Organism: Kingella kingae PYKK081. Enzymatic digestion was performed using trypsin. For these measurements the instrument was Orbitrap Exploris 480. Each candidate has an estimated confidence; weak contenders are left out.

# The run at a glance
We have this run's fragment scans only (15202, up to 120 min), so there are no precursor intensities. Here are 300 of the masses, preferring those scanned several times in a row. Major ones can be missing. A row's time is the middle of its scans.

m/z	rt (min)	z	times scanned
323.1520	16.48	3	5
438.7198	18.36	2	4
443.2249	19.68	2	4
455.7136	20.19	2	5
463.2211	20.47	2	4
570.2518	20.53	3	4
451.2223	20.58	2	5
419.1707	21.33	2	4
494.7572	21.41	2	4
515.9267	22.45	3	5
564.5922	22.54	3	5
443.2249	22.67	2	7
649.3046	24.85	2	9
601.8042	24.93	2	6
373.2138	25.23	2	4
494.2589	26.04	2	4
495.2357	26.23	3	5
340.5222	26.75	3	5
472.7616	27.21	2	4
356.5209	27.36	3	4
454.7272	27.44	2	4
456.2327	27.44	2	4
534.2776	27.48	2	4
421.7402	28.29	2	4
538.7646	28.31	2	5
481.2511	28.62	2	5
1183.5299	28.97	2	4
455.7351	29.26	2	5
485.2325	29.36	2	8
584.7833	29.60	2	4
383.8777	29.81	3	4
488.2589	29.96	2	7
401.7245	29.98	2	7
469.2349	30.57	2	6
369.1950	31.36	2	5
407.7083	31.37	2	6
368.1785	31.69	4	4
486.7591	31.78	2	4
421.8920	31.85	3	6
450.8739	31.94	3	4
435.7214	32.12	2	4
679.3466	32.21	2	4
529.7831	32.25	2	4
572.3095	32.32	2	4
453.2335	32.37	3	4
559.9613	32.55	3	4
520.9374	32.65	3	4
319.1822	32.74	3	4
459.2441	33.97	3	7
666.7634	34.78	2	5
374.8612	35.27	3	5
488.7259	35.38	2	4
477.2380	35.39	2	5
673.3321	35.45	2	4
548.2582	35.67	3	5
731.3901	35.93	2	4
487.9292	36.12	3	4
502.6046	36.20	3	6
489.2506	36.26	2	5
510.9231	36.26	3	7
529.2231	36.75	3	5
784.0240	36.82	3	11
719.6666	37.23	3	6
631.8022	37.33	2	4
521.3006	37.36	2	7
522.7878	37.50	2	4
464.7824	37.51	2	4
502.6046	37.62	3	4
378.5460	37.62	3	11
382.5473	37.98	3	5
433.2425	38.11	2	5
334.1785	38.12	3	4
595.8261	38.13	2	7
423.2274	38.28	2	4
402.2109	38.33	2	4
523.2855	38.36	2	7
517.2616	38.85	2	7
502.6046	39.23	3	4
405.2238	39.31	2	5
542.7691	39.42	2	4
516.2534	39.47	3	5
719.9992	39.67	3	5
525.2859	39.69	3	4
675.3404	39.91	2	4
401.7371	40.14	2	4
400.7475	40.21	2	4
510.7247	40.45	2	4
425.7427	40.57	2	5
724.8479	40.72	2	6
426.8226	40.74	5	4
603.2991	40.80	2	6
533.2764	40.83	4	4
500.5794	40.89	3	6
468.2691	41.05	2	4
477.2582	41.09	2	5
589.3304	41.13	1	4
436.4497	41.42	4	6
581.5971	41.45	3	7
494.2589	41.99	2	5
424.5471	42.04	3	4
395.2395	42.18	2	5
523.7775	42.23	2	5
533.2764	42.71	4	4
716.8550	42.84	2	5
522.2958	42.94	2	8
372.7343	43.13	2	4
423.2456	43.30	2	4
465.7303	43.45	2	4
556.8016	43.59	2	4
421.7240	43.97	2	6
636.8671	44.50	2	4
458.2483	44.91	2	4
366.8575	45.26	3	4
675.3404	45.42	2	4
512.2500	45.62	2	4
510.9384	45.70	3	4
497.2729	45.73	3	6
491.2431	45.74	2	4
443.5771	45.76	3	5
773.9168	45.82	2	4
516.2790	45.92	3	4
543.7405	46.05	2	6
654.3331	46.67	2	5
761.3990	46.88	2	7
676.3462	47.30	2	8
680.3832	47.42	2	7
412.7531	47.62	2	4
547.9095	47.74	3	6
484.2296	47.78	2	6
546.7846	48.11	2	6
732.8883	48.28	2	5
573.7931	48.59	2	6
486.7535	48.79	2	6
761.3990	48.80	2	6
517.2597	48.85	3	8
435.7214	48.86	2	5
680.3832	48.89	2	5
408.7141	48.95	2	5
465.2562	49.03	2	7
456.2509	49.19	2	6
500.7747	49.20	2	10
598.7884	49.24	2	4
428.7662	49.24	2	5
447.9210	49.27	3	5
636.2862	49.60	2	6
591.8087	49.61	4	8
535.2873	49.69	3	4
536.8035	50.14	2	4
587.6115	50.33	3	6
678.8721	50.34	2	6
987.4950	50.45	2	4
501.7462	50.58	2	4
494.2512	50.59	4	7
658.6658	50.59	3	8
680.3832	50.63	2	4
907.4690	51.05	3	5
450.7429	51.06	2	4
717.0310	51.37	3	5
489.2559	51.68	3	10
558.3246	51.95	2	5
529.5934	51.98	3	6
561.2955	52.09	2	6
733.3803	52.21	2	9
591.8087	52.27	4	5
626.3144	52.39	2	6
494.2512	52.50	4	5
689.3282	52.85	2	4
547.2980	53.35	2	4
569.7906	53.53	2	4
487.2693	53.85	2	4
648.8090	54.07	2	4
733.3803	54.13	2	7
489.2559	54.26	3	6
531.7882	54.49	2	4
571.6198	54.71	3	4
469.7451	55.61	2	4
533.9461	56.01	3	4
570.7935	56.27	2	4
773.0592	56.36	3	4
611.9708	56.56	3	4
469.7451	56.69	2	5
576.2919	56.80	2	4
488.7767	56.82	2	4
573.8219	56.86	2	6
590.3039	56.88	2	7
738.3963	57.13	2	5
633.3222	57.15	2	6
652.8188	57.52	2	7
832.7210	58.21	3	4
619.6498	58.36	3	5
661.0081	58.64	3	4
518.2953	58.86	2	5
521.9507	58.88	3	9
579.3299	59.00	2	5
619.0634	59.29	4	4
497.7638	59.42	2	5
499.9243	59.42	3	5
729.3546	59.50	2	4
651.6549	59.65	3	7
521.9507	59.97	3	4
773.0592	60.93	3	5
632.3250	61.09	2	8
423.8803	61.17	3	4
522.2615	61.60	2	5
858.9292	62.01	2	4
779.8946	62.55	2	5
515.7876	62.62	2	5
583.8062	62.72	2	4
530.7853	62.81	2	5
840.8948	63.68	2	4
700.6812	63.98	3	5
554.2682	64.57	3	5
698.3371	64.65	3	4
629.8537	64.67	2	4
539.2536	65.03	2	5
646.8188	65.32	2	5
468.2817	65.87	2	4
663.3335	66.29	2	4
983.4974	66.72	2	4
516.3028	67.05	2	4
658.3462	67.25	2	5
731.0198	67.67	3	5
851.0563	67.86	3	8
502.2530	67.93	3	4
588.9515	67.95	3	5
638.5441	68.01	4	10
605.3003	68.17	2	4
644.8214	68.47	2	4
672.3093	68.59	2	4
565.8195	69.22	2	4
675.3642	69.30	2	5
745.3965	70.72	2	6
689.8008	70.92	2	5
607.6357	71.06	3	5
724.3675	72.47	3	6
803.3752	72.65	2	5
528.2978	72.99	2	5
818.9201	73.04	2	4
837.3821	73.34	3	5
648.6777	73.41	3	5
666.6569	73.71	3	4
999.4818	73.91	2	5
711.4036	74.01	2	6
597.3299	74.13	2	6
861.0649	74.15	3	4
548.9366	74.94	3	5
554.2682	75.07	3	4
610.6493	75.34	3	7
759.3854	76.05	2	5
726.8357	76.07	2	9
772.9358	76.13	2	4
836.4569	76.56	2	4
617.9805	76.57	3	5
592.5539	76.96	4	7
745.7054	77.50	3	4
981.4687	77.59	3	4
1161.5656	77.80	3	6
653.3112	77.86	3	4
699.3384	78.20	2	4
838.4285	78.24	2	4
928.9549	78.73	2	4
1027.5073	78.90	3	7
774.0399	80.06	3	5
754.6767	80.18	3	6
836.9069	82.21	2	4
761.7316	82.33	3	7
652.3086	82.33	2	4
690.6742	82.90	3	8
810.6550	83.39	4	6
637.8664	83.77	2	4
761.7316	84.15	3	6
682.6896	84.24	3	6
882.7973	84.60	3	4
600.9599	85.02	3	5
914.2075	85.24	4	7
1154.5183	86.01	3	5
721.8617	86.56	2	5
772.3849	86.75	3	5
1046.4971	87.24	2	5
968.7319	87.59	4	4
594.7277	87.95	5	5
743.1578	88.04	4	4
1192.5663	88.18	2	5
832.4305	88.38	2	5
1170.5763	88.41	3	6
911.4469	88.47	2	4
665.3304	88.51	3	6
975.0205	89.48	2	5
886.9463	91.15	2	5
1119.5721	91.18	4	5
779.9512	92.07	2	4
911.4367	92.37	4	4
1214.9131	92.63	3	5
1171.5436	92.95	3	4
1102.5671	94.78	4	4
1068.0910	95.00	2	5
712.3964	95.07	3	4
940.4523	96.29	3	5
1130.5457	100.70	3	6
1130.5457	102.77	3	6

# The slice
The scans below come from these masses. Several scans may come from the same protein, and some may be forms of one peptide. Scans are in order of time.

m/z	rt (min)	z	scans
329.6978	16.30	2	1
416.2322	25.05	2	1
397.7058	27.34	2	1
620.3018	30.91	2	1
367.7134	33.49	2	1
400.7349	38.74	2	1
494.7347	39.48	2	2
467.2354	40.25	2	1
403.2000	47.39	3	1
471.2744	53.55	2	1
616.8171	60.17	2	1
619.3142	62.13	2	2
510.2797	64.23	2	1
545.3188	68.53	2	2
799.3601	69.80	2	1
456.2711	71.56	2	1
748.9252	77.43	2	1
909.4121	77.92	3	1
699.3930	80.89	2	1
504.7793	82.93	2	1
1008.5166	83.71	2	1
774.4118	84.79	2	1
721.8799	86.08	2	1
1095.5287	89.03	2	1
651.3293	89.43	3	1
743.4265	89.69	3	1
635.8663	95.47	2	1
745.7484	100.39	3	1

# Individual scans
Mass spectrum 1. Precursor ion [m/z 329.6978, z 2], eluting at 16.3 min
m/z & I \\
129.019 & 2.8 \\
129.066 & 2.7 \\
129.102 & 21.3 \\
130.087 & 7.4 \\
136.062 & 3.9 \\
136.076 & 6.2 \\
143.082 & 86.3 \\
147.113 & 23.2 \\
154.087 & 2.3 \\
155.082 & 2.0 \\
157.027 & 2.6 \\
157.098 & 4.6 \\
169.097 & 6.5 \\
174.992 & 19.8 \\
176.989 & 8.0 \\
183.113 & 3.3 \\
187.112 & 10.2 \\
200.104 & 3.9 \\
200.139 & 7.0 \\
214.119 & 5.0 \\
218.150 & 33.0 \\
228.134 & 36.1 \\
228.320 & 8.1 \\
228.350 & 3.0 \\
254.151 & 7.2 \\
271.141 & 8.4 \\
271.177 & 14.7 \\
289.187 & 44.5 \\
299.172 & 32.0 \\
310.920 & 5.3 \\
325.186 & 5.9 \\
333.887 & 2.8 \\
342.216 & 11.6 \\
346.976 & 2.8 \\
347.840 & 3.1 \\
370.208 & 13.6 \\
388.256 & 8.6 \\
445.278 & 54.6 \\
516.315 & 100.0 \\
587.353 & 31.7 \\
Fragment ions: nothing assigned
Likeliest peptide: unknown

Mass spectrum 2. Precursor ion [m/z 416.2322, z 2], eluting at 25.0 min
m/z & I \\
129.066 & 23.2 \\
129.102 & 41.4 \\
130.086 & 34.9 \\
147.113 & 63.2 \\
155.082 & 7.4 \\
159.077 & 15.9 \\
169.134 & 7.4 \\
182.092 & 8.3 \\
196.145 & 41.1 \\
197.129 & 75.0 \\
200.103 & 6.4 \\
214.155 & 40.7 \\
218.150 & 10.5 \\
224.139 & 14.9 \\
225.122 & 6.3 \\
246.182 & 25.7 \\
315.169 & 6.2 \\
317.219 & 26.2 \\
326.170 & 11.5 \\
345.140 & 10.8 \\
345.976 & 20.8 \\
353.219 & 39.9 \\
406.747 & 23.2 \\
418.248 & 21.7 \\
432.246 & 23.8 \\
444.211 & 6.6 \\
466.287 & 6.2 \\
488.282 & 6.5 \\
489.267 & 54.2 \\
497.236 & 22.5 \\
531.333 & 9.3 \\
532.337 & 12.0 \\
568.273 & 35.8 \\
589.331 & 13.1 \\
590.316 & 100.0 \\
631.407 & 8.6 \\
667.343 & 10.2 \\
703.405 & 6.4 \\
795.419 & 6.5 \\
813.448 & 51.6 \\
Fragment ions: y1 +K 147.11, y2 +A 218.15, y3 +V 317.22, y6 +SDA 590.32, y7 +L 703.41, b4 444.21, y1-H2O 129.10, y1-NH3 130.09, b2-H2O 224.14, b2-NH3 225.12, b5-H2O 497.24, b7-H2O 667.34, a2 214.16
Likeliest peptide: QLSDAVAK, 99%
Source protein: Small ribosomal subunit protein bS16 (rpsP, A0AAX2J1I3)

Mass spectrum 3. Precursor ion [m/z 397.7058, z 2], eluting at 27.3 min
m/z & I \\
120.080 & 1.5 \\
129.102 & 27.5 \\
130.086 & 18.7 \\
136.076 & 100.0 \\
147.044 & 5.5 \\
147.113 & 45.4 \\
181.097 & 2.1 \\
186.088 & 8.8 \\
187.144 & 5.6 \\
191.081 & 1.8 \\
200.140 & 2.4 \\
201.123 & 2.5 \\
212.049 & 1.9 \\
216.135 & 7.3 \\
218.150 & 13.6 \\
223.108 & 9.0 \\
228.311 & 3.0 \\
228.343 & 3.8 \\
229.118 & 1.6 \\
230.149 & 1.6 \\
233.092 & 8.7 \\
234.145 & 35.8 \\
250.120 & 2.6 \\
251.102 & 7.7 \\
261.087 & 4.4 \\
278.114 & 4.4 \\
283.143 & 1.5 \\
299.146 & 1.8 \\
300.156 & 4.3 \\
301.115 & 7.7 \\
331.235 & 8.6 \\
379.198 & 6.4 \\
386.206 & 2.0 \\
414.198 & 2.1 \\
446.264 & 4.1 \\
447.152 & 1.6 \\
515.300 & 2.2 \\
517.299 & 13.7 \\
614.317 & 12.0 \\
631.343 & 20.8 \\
Fragment ions: y1 +K 147.11, y2 +A 218.15, y3 +I 331.24, y4 +D 446.26, y5 +A 517.30, y6 +N 631.34, b2 +YN 278.11, y1-H2O 129.10, y1-NH3 130.09, y2-H2O 200.14, y2-NH3 201.12, y6-NH3 614.32, b2-NH3 261.09, b4-NH3 447.15, a2 250.12, internal NA 186.09, internal DI 229.12, internal ADI 300.16, internal NAD 301.12, internal NADI 414.20, immonium Y 136.08
Likeliest peptide: YNADIAK, 99%
Source protein: DUF4124 domain-containing protein (NCTC10529_00481, A0AAX2J2L6)

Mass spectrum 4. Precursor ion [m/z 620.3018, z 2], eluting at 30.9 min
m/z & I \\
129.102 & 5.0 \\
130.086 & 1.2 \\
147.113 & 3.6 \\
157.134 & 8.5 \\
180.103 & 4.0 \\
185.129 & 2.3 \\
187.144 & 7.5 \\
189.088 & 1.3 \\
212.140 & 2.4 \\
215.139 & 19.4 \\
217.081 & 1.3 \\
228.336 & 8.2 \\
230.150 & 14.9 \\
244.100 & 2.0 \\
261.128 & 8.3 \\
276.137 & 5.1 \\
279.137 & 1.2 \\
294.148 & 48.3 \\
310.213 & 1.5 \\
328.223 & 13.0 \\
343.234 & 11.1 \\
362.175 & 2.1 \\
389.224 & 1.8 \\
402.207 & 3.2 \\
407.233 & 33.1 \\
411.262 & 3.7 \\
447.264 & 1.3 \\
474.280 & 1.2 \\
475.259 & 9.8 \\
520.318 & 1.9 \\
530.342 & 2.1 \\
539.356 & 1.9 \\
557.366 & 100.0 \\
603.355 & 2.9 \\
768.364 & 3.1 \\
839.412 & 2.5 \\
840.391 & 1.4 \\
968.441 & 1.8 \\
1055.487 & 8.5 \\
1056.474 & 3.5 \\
Fragment ions: y6 768.36, y7 +A 839.41, y8 +E 968.44, y9 +S 1055.49, b2 +AI 185.13, a2 157.13
Likeliest peptide: AISEATNSYQR, 65%; alternatively anything else, 35%
Source protein: Ferrichrome receptor FcuA (fcuA, A0AAX2J2X9), if the peptide is right

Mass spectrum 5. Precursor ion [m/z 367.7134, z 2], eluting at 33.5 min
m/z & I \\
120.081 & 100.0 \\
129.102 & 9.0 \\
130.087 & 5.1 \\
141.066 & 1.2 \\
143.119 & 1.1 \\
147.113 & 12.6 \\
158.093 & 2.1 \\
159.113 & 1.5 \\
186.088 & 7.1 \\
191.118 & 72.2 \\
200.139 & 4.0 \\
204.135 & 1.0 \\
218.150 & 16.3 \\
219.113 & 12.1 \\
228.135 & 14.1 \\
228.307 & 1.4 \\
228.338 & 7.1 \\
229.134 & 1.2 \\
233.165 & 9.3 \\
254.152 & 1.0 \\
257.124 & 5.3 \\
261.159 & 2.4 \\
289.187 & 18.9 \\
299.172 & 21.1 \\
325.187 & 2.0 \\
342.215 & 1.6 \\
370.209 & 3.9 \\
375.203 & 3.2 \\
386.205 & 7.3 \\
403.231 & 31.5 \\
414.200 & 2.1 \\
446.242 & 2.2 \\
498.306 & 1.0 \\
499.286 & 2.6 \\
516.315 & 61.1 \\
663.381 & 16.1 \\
Fragment ions: y1 +K 147.11, y2 +A 218.15, y3 +A 289.19, y4 +N 403.23, y5 +I 516.32, y6 +F 663.38, b2 +AF 219.11, b4 +IN 446.24, y1-H2O 129.10, y1-NH3 130.09, y2-H2O 200.14, y4-NH3 386.21, y5-NH3 499.29, a2 191.12, internal NA-CO 158.09, internal NA 186.09, internal IN 228.14, internal FI-CO 233.17, internal NAA 257.12, internal FI 261.16, internal INA 299.17, internal INAA 370.21, internal FIN 375.20, immonium F 120.08
Likeliest peptide: AFINAAK, 95%
Source protein: Excinuclease ATPase subunit (NCTC10529_01492, A0AAX2J4B3)

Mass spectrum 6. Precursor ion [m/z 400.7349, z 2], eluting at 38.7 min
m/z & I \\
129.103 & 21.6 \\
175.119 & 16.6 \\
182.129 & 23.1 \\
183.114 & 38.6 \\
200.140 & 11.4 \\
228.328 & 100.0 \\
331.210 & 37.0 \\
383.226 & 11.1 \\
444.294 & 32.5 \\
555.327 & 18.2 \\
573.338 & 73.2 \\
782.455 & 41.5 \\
Fragment ions: y1 +R 175.12, y3 +GV 331.21, y4 +L 444.29, y5 +E 573.34, y5-H2O 555.33, a2 200.14
Likeliest peptide: QVELGVR, 90%
Source protein: Ferrichrome receptor FcuA (fcuA, A0AAX2J2X9)

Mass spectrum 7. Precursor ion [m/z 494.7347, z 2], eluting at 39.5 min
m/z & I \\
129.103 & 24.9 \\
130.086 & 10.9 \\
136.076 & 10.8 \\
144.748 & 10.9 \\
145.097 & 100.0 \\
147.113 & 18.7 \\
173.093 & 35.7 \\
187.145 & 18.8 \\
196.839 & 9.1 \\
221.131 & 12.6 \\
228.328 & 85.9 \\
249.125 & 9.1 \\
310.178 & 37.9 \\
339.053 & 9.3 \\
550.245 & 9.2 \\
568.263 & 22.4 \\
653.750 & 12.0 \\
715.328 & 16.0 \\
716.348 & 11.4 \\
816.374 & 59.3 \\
Fragment ions: y1 +K 147.11, y2 +Y 310.18, y4 +EE 568.26, y5 +F 715.33, y6 +T 816.37, b2 +TA 173.09, b5 +TFE 550.25, y1-H2O 129.10, y1-NH3 130.09, a2 145.10, internal TF-CO 221.13, internal TF 249.13, immonium Y 136.08
Likeliest peptide: TATFEEYK, 99%
Source protein: Lipoprotein (NCTC10529_01598, A0AAX2J668)

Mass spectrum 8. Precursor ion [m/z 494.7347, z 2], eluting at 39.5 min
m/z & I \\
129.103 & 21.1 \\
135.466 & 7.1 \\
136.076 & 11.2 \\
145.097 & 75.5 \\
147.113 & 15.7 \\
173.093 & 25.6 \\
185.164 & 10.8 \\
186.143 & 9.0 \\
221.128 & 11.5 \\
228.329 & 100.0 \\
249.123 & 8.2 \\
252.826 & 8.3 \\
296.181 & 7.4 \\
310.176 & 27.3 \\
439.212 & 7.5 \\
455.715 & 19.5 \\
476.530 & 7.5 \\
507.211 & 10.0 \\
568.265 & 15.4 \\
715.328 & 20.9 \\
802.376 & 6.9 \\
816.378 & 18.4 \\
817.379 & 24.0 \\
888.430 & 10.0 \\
Same precursor as scan 7 and at about the same time. Recurring here: that scan's b2, y1, y2, y4, y5 and y6.
Fragment ions: y1 +K 147.11, y2 +Y 310.18, y3 +E 439.21, y4 +E 568.27, y5 +F 715.33, y6 +T 816.38, b2 +TA 173.09, y1-H2O 129.10, a2 145.10, internal TF-CO 221.13, internal TF 249.12, internal TFEE 507.21, immonium Y 136.08
Likeliest peptide: TATFEEYK, 99%
Source protein: Lipoprotein (NCTC10529_01598, A0AAX2J668)

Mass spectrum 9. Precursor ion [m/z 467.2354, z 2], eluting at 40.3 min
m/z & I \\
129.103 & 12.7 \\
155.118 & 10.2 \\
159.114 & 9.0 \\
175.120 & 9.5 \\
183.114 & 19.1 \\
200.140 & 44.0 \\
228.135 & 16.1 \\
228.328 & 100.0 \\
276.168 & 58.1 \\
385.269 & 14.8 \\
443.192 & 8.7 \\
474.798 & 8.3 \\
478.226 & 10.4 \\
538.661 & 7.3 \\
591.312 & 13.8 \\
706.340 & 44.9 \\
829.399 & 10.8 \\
Fragment ions: y1 +R 175.12, y2 +T 276.17, y4 +SD 478.23, y5 +I 591.31, y6 +D 706.34, b2 +NL 228.14, a2 200.14
Likeliest peptide: NLDISDTR, 99%
Source protein: Argininosuccinate synthase (argG, A0AAX2J218)

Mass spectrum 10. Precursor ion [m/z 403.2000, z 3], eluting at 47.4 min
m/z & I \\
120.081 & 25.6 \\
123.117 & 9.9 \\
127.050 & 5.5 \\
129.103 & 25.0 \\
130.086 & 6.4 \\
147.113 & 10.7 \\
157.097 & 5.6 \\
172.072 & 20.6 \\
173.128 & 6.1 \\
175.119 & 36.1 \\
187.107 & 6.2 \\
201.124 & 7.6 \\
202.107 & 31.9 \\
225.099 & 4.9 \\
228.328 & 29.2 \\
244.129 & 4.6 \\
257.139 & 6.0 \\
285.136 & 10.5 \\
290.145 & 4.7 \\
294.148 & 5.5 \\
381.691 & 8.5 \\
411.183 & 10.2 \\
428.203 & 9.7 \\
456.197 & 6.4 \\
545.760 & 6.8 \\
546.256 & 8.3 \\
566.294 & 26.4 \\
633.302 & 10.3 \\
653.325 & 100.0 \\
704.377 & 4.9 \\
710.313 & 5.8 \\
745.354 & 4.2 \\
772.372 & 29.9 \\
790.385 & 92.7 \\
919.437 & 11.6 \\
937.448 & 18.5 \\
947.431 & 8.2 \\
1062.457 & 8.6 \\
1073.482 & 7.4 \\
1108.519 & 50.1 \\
Fragment ions: y1 +R 175.12, y2 +D 290.15, y4 +YL 566.29, y5 +S 653.33, y6 +H 790.39, y7 +F 937.45, y9 +GN 1108.52, b2 +VG 157.10, y6-H2O 772.37, y7-H2O 919.44, y9-H2O 2+ 545.76, a2 129.10, internal GN 172.07, internal HS 225.10, internal FH-CO 257.14, internal FH 285.14, internal GNFH 456.20, immonium F 120.08
Likeliest peptide: VGNFHSYLDR, 99%
Source protein: Excinuclease ATPase subunit (NCTC10529_01492, A0AAX2J4B3)

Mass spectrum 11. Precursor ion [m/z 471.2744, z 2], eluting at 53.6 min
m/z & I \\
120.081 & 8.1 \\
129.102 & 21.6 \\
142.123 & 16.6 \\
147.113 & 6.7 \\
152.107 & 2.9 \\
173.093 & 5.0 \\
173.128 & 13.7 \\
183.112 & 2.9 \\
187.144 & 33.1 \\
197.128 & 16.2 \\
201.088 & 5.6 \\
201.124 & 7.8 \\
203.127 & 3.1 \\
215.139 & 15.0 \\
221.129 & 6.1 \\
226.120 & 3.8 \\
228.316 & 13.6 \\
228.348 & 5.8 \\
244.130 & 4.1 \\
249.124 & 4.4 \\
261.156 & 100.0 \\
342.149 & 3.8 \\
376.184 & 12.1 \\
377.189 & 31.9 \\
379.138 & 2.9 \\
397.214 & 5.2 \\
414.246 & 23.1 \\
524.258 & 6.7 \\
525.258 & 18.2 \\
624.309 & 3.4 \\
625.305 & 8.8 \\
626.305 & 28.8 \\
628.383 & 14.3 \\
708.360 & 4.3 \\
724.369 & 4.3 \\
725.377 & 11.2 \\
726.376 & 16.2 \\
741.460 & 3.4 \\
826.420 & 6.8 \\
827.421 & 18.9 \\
Fragment ions: y4 414.25, y6 +TI 628.38, y7 +I 741.46, b2 +EA 201.09, b4-H2O 397.21, a2 173.09
Likeliest peptide: EAITIPAAR, 65%; alternatively anything else, 35%
Source protein: HB (hup, A0AAX2J4J3), if the peptide is right

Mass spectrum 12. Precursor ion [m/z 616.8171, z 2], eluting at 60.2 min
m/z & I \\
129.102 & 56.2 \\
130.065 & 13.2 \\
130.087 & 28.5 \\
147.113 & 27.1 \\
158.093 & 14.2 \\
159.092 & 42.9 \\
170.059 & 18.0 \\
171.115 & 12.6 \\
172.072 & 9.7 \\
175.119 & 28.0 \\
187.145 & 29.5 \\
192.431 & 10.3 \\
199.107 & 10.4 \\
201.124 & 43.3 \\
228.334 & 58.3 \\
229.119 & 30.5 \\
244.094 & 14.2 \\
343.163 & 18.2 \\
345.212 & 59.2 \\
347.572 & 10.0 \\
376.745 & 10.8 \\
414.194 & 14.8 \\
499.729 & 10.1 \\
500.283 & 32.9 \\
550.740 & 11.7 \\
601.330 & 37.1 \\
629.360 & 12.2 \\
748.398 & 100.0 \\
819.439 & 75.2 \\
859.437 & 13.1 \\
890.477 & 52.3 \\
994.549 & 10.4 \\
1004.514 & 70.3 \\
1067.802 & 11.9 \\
Fragment ions: y1 +R 175.12, y4 +PLD 500.28, y5 +T 601.33, y6 +F 748.40, y7 +A 819.44, y8 +A 890.48, y9 +N 1004.51, b2 +VE 229.12, b3 +N 343.16, b4 +A 414.19, y1-NH3 158.09, a2 201.12, internal TP 199.11, internal EN 244.09
Likeliest peptide: VENAAFTPLDR, 99%
Source protein: Argininosuccinate synthase (argG, A0AAX2J218)

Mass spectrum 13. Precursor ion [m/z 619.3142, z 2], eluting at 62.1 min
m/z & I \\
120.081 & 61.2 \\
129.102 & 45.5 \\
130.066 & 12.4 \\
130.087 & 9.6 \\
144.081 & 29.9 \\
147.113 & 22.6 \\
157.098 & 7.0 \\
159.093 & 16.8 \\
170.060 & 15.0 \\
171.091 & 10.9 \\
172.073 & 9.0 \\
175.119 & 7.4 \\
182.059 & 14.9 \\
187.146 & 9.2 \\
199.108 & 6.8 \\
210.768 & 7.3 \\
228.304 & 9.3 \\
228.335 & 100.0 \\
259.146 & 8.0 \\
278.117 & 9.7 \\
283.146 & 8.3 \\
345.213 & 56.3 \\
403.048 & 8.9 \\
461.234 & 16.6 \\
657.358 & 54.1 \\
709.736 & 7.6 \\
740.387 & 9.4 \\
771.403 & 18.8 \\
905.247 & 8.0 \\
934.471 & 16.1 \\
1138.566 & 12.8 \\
Fragment ions: y1 +K 147.11, y4 +ANE 461.23, y6 +PV 657.36, y7 +N 771.40, y8 +Y 934.47, y10 +GF 1138.57, b2 +VG 157.10, y1-NH3 130.09, a2 129.10, internal YN 278.12, immonium F 120.08
Likeliest peptide: VGFYNPVANEK, 99%
Source protein: Small ribosomal subunit protein bS16 (rpsP, A0AAX2J1I3)

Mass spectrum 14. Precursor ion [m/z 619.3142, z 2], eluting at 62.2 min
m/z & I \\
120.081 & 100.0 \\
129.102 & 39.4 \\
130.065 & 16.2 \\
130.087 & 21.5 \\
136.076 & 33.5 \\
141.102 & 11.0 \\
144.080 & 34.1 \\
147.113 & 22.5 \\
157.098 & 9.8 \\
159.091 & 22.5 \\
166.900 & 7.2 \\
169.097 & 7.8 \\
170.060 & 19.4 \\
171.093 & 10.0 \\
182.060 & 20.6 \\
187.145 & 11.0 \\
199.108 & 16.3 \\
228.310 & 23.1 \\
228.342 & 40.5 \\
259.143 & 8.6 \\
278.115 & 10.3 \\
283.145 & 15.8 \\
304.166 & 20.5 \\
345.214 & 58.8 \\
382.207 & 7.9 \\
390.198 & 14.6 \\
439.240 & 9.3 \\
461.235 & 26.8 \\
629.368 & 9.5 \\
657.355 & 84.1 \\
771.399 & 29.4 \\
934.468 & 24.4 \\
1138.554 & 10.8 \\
Same precursor as scan 13 and at about the same time. The peaks in common include that scan's b2, y1, y4, y6, y7, y8 and y10.
Fragment ions: y1 +K 147.11, y3 +NE 390.20, y4 +A 461.24, y6 +PV 657.36, y7 +N 771.40, y8 +Y 934.47, y10 +GF 1138.55, b2 +VG 157.10, b3 +F 304.17, y1-NH3 130.09, a2 129.10, internal YN 278.12, internal NPVA 382.21, immonium F 120.08, immonium Y 136.08
Likeliest peptide: VGFYNPVANEK, 99%
Source protein: Small ribosomal subunit protein bS16 (rpsP, A0AAX2J1I3)

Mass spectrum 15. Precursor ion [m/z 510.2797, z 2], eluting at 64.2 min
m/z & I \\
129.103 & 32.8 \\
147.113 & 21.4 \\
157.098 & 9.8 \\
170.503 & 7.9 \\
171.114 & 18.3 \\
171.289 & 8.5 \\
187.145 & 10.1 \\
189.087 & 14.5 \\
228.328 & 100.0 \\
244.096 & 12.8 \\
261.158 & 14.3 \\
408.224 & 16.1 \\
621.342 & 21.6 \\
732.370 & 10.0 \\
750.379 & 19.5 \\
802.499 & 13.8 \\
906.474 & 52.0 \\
Fragment ions: y1 +K 147.11, y2 +N 261.16, y3 +F 408.22, y5 +NV 621.34, y6 +E 750.38, y8 +GV 906.47, b2 +LG 171.11, y1-H2O 129.10, y6-H2O 732.37, internal GV 157.10, internal EN 244.10
Likeliest peptide: LGVENVFNK, 99%
Source protein: Ferrichrome receptor FcuA (fcuA, A0AAX2J2X9)

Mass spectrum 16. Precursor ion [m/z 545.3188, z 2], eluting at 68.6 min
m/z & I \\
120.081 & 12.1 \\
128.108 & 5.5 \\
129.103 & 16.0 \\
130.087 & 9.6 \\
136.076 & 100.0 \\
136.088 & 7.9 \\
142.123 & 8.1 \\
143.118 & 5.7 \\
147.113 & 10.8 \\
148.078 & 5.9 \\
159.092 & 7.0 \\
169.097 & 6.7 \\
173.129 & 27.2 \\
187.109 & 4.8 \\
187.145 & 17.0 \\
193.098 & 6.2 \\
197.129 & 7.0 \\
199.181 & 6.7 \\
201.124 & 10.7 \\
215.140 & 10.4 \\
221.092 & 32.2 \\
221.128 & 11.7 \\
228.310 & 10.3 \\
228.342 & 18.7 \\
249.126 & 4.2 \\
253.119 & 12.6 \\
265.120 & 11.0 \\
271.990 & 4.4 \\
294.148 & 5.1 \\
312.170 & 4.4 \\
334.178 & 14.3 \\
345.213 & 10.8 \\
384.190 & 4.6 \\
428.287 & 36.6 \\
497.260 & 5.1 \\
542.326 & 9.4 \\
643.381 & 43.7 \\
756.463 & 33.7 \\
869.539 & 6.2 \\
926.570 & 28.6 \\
Fragment ions: y1 +K 147.11, y4 +PAL 428.29, y5 +N 542.33, y6 +T 643.38, y7 +L 756.46, y8 +L 869.54, y9 +G 926.57, b2 +YG 221.09, b3 +L 334.18, y1-H2O 129.10, y1-NH3 130.09, a2 193.10, internal PA 169.10, internal LT-CO 187.15, internal LT-H2O 197.13, internal LT 215.14, internal TNPA 384.19, immonium Y 136.08
Likeliest peptide: YGLLTNPALK, 99%
Source protein: Argininosuccinate synthase (argG, A0AAX2J218)

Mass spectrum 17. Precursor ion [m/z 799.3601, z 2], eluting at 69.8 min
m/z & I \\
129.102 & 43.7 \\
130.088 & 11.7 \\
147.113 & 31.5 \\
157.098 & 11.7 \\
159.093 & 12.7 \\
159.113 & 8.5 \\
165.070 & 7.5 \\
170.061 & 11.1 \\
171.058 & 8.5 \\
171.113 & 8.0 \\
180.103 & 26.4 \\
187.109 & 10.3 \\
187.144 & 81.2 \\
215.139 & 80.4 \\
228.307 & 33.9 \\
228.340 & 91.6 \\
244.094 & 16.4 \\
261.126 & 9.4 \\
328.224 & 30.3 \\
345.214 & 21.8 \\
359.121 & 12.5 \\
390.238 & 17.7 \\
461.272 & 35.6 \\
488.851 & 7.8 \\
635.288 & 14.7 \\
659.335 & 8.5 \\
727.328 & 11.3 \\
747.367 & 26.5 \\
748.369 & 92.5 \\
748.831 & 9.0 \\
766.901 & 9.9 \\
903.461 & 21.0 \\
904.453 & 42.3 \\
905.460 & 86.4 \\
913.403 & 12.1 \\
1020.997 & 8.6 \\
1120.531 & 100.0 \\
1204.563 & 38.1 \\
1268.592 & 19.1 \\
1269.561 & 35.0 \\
Fragment ions: y1 +K 147.11, y7 727.33, y8 +W 913.40, b2 +QD 244.09, b3 +D 359.12, y1-H2O 129.10, y1-NH3 130.09, immonium W 159.09
Likeliest peptide: QDDVNIWGDGSTYK, 85%; alternatively anything else, 15%
Source protein: Argininosuccinate synthase (argG, A0AAX2J218)

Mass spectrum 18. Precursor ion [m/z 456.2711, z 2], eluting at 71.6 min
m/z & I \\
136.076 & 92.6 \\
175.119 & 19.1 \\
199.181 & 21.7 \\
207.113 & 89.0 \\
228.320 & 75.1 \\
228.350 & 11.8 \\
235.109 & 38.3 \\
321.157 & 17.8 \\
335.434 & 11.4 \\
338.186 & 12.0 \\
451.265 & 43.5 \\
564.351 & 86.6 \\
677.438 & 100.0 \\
Fragment ions: y1 +R 175.12, y2 +Y 338.19, y3 +I 451.27, y4 +L 564.35, y5 +L 677.44, b2 +AY 235.11, y2-NH3 321.16, a2 207.11, immonium Y 136.08
Likeliest peptide: AYLLIYR, 99%
Source protein: Lipoprotein (NCTC10529_01598, A0AAX2J668)

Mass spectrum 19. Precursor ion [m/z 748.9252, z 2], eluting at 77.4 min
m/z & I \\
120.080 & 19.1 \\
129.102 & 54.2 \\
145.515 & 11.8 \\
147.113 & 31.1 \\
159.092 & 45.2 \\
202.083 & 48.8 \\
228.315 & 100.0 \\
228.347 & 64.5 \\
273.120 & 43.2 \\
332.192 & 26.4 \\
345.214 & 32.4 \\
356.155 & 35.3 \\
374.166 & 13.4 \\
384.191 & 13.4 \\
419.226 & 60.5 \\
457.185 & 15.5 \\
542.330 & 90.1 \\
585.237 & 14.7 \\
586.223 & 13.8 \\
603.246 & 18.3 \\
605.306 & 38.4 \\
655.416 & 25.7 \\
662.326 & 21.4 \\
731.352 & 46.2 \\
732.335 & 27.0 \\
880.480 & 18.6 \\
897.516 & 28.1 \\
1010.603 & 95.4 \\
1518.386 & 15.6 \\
Fragment ions: y1 +K 147.11, y3 +GQ 332.19, y5 +PI 542.33, y6 +L 655.42, y8 +QN 897.52, y9 +L 1010.60, b2 +SN 202.08, b3 +A 273.12, b4 +T 374.17, y1-H2O 129.10, y8-NH3 880.48, b4-H2O 356.16
Likeliest peptide: SNATILQNLPIGQK, 99%
Source protein: Argininosuccinate synthase (argG, A0AAX2J218)

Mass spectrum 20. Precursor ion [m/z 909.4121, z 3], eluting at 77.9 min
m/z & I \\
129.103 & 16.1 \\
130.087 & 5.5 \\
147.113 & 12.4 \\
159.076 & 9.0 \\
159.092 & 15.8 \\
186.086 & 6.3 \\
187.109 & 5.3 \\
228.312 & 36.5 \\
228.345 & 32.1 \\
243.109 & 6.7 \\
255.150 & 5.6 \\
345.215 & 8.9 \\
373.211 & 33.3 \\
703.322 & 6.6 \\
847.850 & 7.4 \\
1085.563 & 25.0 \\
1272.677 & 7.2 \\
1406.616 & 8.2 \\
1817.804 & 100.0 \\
Fragment ions: y1 +K 147.11, y3 +PE 373.21, y3 2+ 187.11, y12 2+ 703.32, y16 1817.80, b3 +GAN 243.11, y1-H2O 129.10, y1-NH3 130.09, internal AN 186.09
Likeliest peptide: GANPYAYTANLGQPDEDDYNAIPEK, 60%; alternatively anything else, 40%
Source protein: Argininosuccinate synthase (argG, A0AAX2J218), if the peptide is right

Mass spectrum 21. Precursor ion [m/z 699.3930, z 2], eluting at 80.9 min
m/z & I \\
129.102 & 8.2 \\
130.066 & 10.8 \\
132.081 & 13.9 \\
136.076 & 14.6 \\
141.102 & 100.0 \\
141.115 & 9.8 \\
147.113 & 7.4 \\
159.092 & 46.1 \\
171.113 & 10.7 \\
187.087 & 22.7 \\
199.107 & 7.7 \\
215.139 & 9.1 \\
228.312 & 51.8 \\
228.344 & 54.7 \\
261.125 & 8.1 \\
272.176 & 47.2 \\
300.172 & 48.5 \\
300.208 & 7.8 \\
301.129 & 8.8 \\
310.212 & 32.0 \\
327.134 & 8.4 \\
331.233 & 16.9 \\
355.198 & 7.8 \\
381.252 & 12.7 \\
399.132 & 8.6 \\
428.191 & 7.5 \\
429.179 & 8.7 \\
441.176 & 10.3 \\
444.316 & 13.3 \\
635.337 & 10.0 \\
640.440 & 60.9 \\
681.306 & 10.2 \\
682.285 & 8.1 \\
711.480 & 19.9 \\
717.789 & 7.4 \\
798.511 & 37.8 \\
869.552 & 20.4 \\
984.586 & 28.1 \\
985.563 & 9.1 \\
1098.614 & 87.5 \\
Fragment ions: y1 +K 147.11, y3 +AL 331.23, y4 +L 444.32, y6 +PV 640.44, y7 +A 711.48, y8 +S 798.51, y9 +A 869.55, y10 +D 984.59, y11 +N 1098.61, b2 +IW 300.17, y1-H2O 129.10, a2 272.18, internal WN 301.13, internal PVL 310.21, internal SAPV 355.20, internal APVL 381.25, immonium W 159.09
Likeliest peptide: IWNDASAPVLALK, 99%
Source protein: Lipoprotein (NCTC10529_01598, A0AAX2J668)

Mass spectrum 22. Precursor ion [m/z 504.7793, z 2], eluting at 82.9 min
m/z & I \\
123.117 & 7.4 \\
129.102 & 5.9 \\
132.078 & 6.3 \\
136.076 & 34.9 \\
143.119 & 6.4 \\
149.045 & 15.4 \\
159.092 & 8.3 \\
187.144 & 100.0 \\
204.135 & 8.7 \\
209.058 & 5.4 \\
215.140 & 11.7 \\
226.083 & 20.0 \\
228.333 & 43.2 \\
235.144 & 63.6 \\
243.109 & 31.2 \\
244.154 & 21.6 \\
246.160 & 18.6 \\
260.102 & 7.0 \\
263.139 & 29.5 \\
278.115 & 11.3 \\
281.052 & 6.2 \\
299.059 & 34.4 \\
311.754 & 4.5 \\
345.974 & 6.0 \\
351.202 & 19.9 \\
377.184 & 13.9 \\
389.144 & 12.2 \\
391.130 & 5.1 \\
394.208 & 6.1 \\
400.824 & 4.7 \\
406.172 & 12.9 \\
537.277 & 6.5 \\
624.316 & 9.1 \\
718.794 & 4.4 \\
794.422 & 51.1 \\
Fragment ions: y2 +GK 204.14, y3 +F 351.20, y4 +W 537.28, y5 +S 624.32, y7 +GL 794.42, b2 +TI 215.14, y1-H2O 129.10, a2 187.14, immonium W 159.09
Likeliest peptide: TIGLSWFGK, 99%
Source protein: Ferrichrome receptor FcuA (fcuA, A0AAX2J2X9)

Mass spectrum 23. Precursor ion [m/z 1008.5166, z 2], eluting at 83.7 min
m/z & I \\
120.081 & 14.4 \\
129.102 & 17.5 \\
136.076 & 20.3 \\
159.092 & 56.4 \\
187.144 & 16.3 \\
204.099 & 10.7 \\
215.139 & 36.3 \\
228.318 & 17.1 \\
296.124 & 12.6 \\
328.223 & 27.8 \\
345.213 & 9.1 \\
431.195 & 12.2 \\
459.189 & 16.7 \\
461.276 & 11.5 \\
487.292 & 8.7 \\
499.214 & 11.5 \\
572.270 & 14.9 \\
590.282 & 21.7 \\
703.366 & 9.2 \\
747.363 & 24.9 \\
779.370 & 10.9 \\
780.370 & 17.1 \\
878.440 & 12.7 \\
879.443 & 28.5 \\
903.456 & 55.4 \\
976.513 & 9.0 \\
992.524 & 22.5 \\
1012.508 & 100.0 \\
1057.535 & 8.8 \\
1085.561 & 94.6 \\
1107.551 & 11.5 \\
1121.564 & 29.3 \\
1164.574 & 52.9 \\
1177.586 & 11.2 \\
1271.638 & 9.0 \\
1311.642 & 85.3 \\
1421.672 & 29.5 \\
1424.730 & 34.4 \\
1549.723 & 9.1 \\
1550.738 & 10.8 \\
Fragment ions: y10 1107.55, y11 +G 1164.57, y12 +F 1311.64, y13 +I 1424.73, b5 590.28, b6 +I 703.37, y1-H2O 129.10, b3-H2O 296.12, b4-H2O 459.19, b5-H2O 572.27, internal PYLI 487.29, immonium F 120.08, immonium Y 136.08
Likeliest peptide: ESPYLIFGTTTDNTVVEK as its M+2 isotope, 60%; alternatively anything else, 40%
Source protein: Lipoprotein (NCTC10529_01598, A0AAX2J668), if the peptide is right

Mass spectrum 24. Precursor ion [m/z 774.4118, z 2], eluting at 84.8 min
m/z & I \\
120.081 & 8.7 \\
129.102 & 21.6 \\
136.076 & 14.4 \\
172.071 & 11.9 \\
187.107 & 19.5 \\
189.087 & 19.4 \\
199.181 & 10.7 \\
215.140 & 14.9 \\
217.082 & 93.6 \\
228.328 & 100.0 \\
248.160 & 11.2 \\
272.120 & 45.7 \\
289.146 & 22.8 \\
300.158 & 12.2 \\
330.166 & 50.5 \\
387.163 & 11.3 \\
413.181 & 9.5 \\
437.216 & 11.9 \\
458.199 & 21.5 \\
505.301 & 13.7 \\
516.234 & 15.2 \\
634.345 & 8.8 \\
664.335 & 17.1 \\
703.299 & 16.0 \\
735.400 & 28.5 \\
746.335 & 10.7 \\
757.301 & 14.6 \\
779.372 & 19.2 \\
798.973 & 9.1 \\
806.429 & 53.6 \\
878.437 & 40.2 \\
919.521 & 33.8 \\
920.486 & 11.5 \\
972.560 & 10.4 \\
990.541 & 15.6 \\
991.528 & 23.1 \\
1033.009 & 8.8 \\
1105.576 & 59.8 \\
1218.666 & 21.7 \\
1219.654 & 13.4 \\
Fragment ions: y2 +TK 248.16, y5 +SGL 505.30, y6 +E 634.35, y7 +T 735.40, y8 +A 806.43, y9 +I 919.52, y10 +A 990.54, y11 +D 1105.58, y12 +I 1218.67, b2 +SE 217.08, b3 +L 330.17, y1-H2O 129.10, a2 189.09, internal LT 215.14, internal IDA 300.16
Likeliest peptide: SELIDAIATESGLTK, 99%
Source protein: HB (hup, A0AAX2J4J3)

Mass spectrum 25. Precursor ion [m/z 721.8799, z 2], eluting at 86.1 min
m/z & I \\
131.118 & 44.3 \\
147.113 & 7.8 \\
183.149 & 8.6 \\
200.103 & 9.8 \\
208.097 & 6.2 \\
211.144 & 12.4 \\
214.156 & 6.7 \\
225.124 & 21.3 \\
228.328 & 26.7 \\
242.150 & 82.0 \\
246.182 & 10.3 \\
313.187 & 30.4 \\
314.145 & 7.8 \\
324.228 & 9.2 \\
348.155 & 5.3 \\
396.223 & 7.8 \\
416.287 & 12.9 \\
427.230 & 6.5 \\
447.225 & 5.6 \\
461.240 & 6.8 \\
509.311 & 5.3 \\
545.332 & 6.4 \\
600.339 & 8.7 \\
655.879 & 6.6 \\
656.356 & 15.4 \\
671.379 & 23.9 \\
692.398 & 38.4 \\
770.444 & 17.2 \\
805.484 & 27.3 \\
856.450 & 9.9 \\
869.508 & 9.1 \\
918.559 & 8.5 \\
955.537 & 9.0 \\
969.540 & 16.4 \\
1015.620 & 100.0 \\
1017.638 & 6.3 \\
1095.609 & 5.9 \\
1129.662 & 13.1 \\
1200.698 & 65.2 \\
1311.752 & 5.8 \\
Fragment ions: y1 +K 147.11, y9 969.54
Likeliest peptide: TGDSITLVGFGTFK, 60%; alternatively anything else, 40%
Source protein: HB (hup, A0AAX2J4J3), if the peptide is right

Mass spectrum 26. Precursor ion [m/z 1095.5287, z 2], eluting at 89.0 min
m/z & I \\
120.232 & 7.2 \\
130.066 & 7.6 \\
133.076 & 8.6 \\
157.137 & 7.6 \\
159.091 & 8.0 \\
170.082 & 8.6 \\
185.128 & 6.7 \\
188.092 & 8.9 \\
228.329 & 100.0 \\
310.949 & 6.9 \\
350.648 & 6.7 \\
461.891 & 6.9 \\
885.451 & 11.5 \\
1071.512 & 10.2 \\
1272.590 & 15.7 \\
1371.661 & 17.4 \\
Fragment ions: y8 885.45, y9 +W 1071.51, y11 +NS 1272.59, y12 +V 1371.66, b2 +AL 185.13, immonium W 159.09
Likeliest peptide: ALAGEYDVVNSWGNFTYGVK, 90%
Source protein: Lipoprotein (NCTC10529_01598, A0AAX2J668)

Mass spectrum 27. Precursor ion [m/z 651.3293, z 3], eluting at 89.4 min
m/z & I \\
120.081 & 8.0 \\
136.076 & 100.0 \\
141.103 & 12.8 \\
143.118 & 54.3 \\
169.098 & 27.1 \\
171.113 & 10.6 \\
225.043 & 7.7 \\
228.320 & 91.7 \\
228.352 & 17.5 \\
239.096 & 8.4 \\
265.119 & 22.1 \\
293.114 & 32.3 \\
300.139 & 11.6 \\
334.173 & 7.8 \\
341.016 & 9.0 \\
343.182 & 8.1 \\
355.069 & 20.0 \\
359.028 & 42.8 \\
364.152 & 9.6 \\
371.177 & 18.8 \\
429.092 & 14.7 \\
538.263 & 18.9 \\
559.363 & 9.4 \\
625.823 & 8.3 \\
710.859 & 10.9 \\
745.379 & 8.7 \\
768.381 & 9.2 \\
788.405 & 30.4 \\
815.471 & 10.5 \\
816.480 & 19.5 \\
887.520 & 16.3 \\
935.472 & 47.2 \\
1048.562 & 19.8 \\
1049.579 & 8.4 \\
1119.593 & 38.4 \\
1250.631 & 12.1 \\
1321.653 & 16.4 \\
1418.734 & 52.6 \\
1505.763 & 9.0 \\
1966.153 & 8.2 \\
Fragment ions: y4 538.26, y6 +HI 788.41, y7 +F 935.47, y8 +L 1048.56, y9 +A 1119.59, y10 +M 1250.63, y10 2+ 625.82, y11 +A 1321.65, y12 +P 1418.73, y13 2+ +A 745.38, b2 +GI 171.11, b3 +Y 334.17, a2 143.12, internal AP-CO 141.10, internal AP 169.10, internal YE-CO 265.12, internal YE 293.11, internal PAM 300.14, internal YEA 364.15, internal APAM 371.18, immonium F 120.08, immonium Y 136.08
Likeliest peptide: GIYEAPAMALFHIAYER, 99%
Source protein: Argininosuccinate synthase (argG, A0AAX2J218)

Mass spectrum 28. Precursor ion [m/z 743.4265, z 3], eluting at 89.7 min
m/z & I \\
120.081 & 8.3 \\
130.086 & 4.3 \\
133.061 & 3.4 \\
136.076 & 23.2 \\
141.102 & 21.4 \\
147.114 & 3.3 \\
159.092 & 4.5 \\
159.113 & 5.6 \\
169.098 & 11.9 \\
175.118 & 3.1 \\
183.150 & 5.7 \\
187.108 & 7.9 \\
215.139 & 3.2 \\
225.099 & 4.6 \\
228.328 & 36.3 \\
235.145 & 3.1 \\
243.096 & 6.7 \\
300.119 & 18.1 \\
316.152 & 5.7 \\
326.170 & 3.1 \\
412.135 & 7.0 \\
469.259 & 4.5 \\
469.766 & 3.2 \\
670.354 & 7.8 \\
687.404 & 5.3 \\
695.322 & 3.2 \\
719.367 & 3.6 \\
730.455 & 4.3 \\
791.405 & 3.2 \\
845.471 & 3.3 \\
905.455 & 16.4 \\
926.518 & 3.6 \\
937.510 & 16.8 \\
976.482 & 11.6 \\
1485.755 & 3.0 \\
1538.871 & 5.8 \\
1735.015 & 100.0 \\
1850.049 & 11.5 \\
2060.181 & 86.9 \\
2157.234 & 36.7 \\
Fragment ions: y1 +R 175.12, y6 730.46, y7 +D 845.47, y13 1538.87, y15 +PV 1735.02, y16 +D 1850.05, y18 +PI 2060.18, y19 +P 2157.23, b2 +AP 169.10, a2 141.10, internal LT 215.14, internal PID 326.17
Likeliest peptide: APPIDPVLLRPVDDLELTVR, 90%
Source protein: DNA-directed RNA polymerase subunit alpha (rpoA, A0AAX2J285)

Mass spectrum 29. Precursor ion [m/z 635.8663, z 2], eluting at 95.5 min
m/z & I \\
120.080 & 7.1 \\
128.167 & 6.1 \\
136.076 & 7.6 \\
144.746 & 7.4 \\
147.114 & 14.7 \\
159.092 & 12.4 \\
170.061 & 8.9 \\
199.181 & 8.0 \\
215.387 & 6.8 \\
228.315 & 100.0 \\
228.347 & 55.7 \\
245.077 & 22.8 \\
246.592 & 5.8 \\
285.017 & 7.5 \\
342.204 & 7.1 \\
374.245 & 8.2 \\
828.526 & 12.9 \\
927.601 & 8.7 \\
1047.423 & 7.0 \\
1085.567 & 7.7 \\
Fragment ions: y1 +K 147.11, y3 +NI 374.25, y7 828.53, y8 +V 927.60, b2 +ED 245.08, internal DIL 342.20
Likeliest peptide: EDVVDILLNIK, 99%
Source protein: DNA-directed RNA polymerase subunit alpha (rpoA, A0AAX2J285)

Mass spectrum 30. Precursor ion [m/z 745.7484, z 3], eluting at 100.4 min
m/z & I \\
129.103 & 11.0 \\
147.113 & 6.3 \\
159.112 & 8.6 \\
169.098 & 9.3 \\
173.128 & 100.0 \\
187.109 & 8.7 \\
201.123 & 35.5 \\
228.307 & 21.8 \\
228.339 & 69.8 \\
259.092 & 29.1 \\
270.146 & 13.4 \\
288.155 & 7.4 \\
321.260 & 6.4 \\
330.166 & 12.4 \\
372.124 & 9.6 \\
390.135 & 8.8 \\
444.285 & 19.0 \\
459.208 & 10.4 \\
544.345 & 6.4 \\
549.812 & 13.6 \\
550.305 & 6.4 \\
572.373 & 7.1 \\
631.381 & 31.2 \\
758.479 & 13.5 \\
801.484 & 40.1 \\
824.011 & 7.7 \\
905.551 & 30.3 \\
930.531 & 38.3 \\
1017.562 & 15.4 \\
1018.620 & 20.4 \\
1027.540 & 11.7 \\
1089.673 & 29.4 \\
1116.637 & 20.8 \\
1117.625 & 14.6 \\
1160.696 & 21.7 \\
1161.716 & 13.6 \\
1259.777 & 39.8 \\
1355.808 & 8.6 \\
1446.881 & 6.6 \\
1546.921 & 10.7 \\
Fragment ions: y1 +K 147.11, y4 +PTV 444.29, y5 +K 572.37, y7 +SV 758.48, y8 +F 905.55, y9 +I 1018.62, y10 +A 1089.67, y11 +A 1160.70, y12 +V 1259.78, y15 +TSV 1546.92, b2 +SI 201.12, b3 +E 330.17, b4 +E 459.21, y1-H2O 129.10, a2 173.13, internal SV-CO 159.11, internal SV-H2O 169.10, internal SV 187.11, internal EE 259.09, internal VTS-H2O 270.15, internal VTS 288.16, internal EEM-H2O 372.12, internal EEM 390.14
Likeliest peptide: SIEEMVTSVVAAIFSVKPTVK, 99%
Source protein: Lipoprotein (NCTC10529_01598, A0AAX2J668)

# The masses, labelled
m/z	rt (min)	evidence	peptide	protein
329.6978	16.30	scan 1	unknown	-
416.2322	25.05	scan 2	QLSDAVAK	rpsP
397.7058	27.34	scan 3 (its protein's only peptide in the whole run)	YNADIAK	DUF4124 domain-containing protein (A0AAX2J2L6) (rests on one peptide)
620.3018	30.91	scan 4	AISEATNSYQR (uncertain)	fcuA, if the peptide is right
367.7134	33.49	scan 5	AFINAAK	Excinuclease ATPase subunit (A0AAX2J4B3)
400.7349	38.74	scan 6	QVELGVR	fcuA
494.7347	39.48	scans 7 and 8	TATFEEYK	Lipoprotein (A0AAX2J668)
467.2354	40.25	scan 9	NLDISDTR	argG
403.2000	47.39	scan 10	VGNFHSYLDR	Excinuclease ATPase subunit (A0AAX2J4B3)
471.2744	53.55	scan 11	EAITIPAAR (uncertain)	hup, if the peptide is right
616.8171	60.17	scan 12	VENAAFTPLDR	argG
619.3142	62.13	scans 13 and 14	VGFYNPVANEK	rpsP
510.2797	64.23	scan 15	LGVENVFNK	fcuA
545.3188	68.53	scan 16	YGLLTNPALK	argG
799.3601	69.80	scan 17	QDDVNIWGDGSTYK	argG
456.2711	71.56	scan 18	AYLLIYR	Lipoprotein (A0AAX2J668)
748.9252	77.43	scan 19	SNATILQNLPIGQK	argG
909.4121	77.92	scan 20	GANPYAYTANLGQPDEDDYNAIPEK (uncertain)	argG, if the peptide is right
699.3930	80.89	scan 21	IWNDASAPVLALK	Lipoprotein (A0AAX2J668)
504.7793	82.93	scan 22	TIGLSWFGK	fcuA
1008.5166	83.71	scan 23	ESPYLIFGTTTDNTVVEK as its M+2 isotope (uncertain)	Lipoprotein (A0AAX2J668), if the peptide is right
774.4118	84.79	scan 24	SELIDAIATESGLTK	hup
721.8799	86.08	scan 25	TGDSITLVGFGTFK (uncertain)	hup, if the peptide is right
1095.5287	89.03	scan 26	ALAGEYDVVNSWGNFTYGVK	Lipoprotein (A0AAX2J668)
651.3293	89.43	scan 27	GIYEAPAMALFHIAYER	argG
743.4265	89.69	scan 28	APPIDPVLLRPVDDLELTVR	rpoA
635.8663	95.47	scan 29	EDVVDILLNIK	rpoA
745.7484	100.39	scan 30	SIEEMVTSVVAAIFSVKPTVK	Lipoprotein (A0AAX2J668)

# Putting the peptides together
- Scans 2, 13 and 14: 2 peptides of Small ribosomal subunit protein bS16 (rpsP, A0AAX2J1I3). These scans cover residues 36-46 and 66-73 of its 82 residues.
- Scans 5 and 10: 2 peptides of Excinuclease ATPase subunit (NCTC10529_01492, A0AAX2J4B3). These scans cover residues 113-119 and 133-142 of its 169 residues.
- Scans 6, 15 and 22: 3 peptides of Ferrichrome receptor FcuA (fcuA, A0AAX2J2X9). These scans cover residues 186-194, 540-546 and 694-702 of its 733 residues. Scan 4 may belong here too.
- Scans 7, 8, 18, 21, 26 and 30: 5 peptides of Lipoprotein (NCTC10529_01598, A0AAX2J668). These scans cover residues 37-44, 59-78, 89-95, 157-177 and 189-201 of its 205 residues. Scan 23 may belong here too.
- Scans 9, 12, 16, 17, 19 and 27: 6 peptides of Argininosuccinate synthase (argG, A0AAX2J218). These scans cover residues 2-15, 122-135, 145-154, 292-308, 394-404 and 412-419 of its 444 residues. Scan 20 may belong here too.
- Scans 28 and 29: 2 peptides of DNA-directed RNA polymerase subunit alpha (rpoA, A0AAX2J285). These scans cover residues 76-86 and 245-264 of its 328 residues.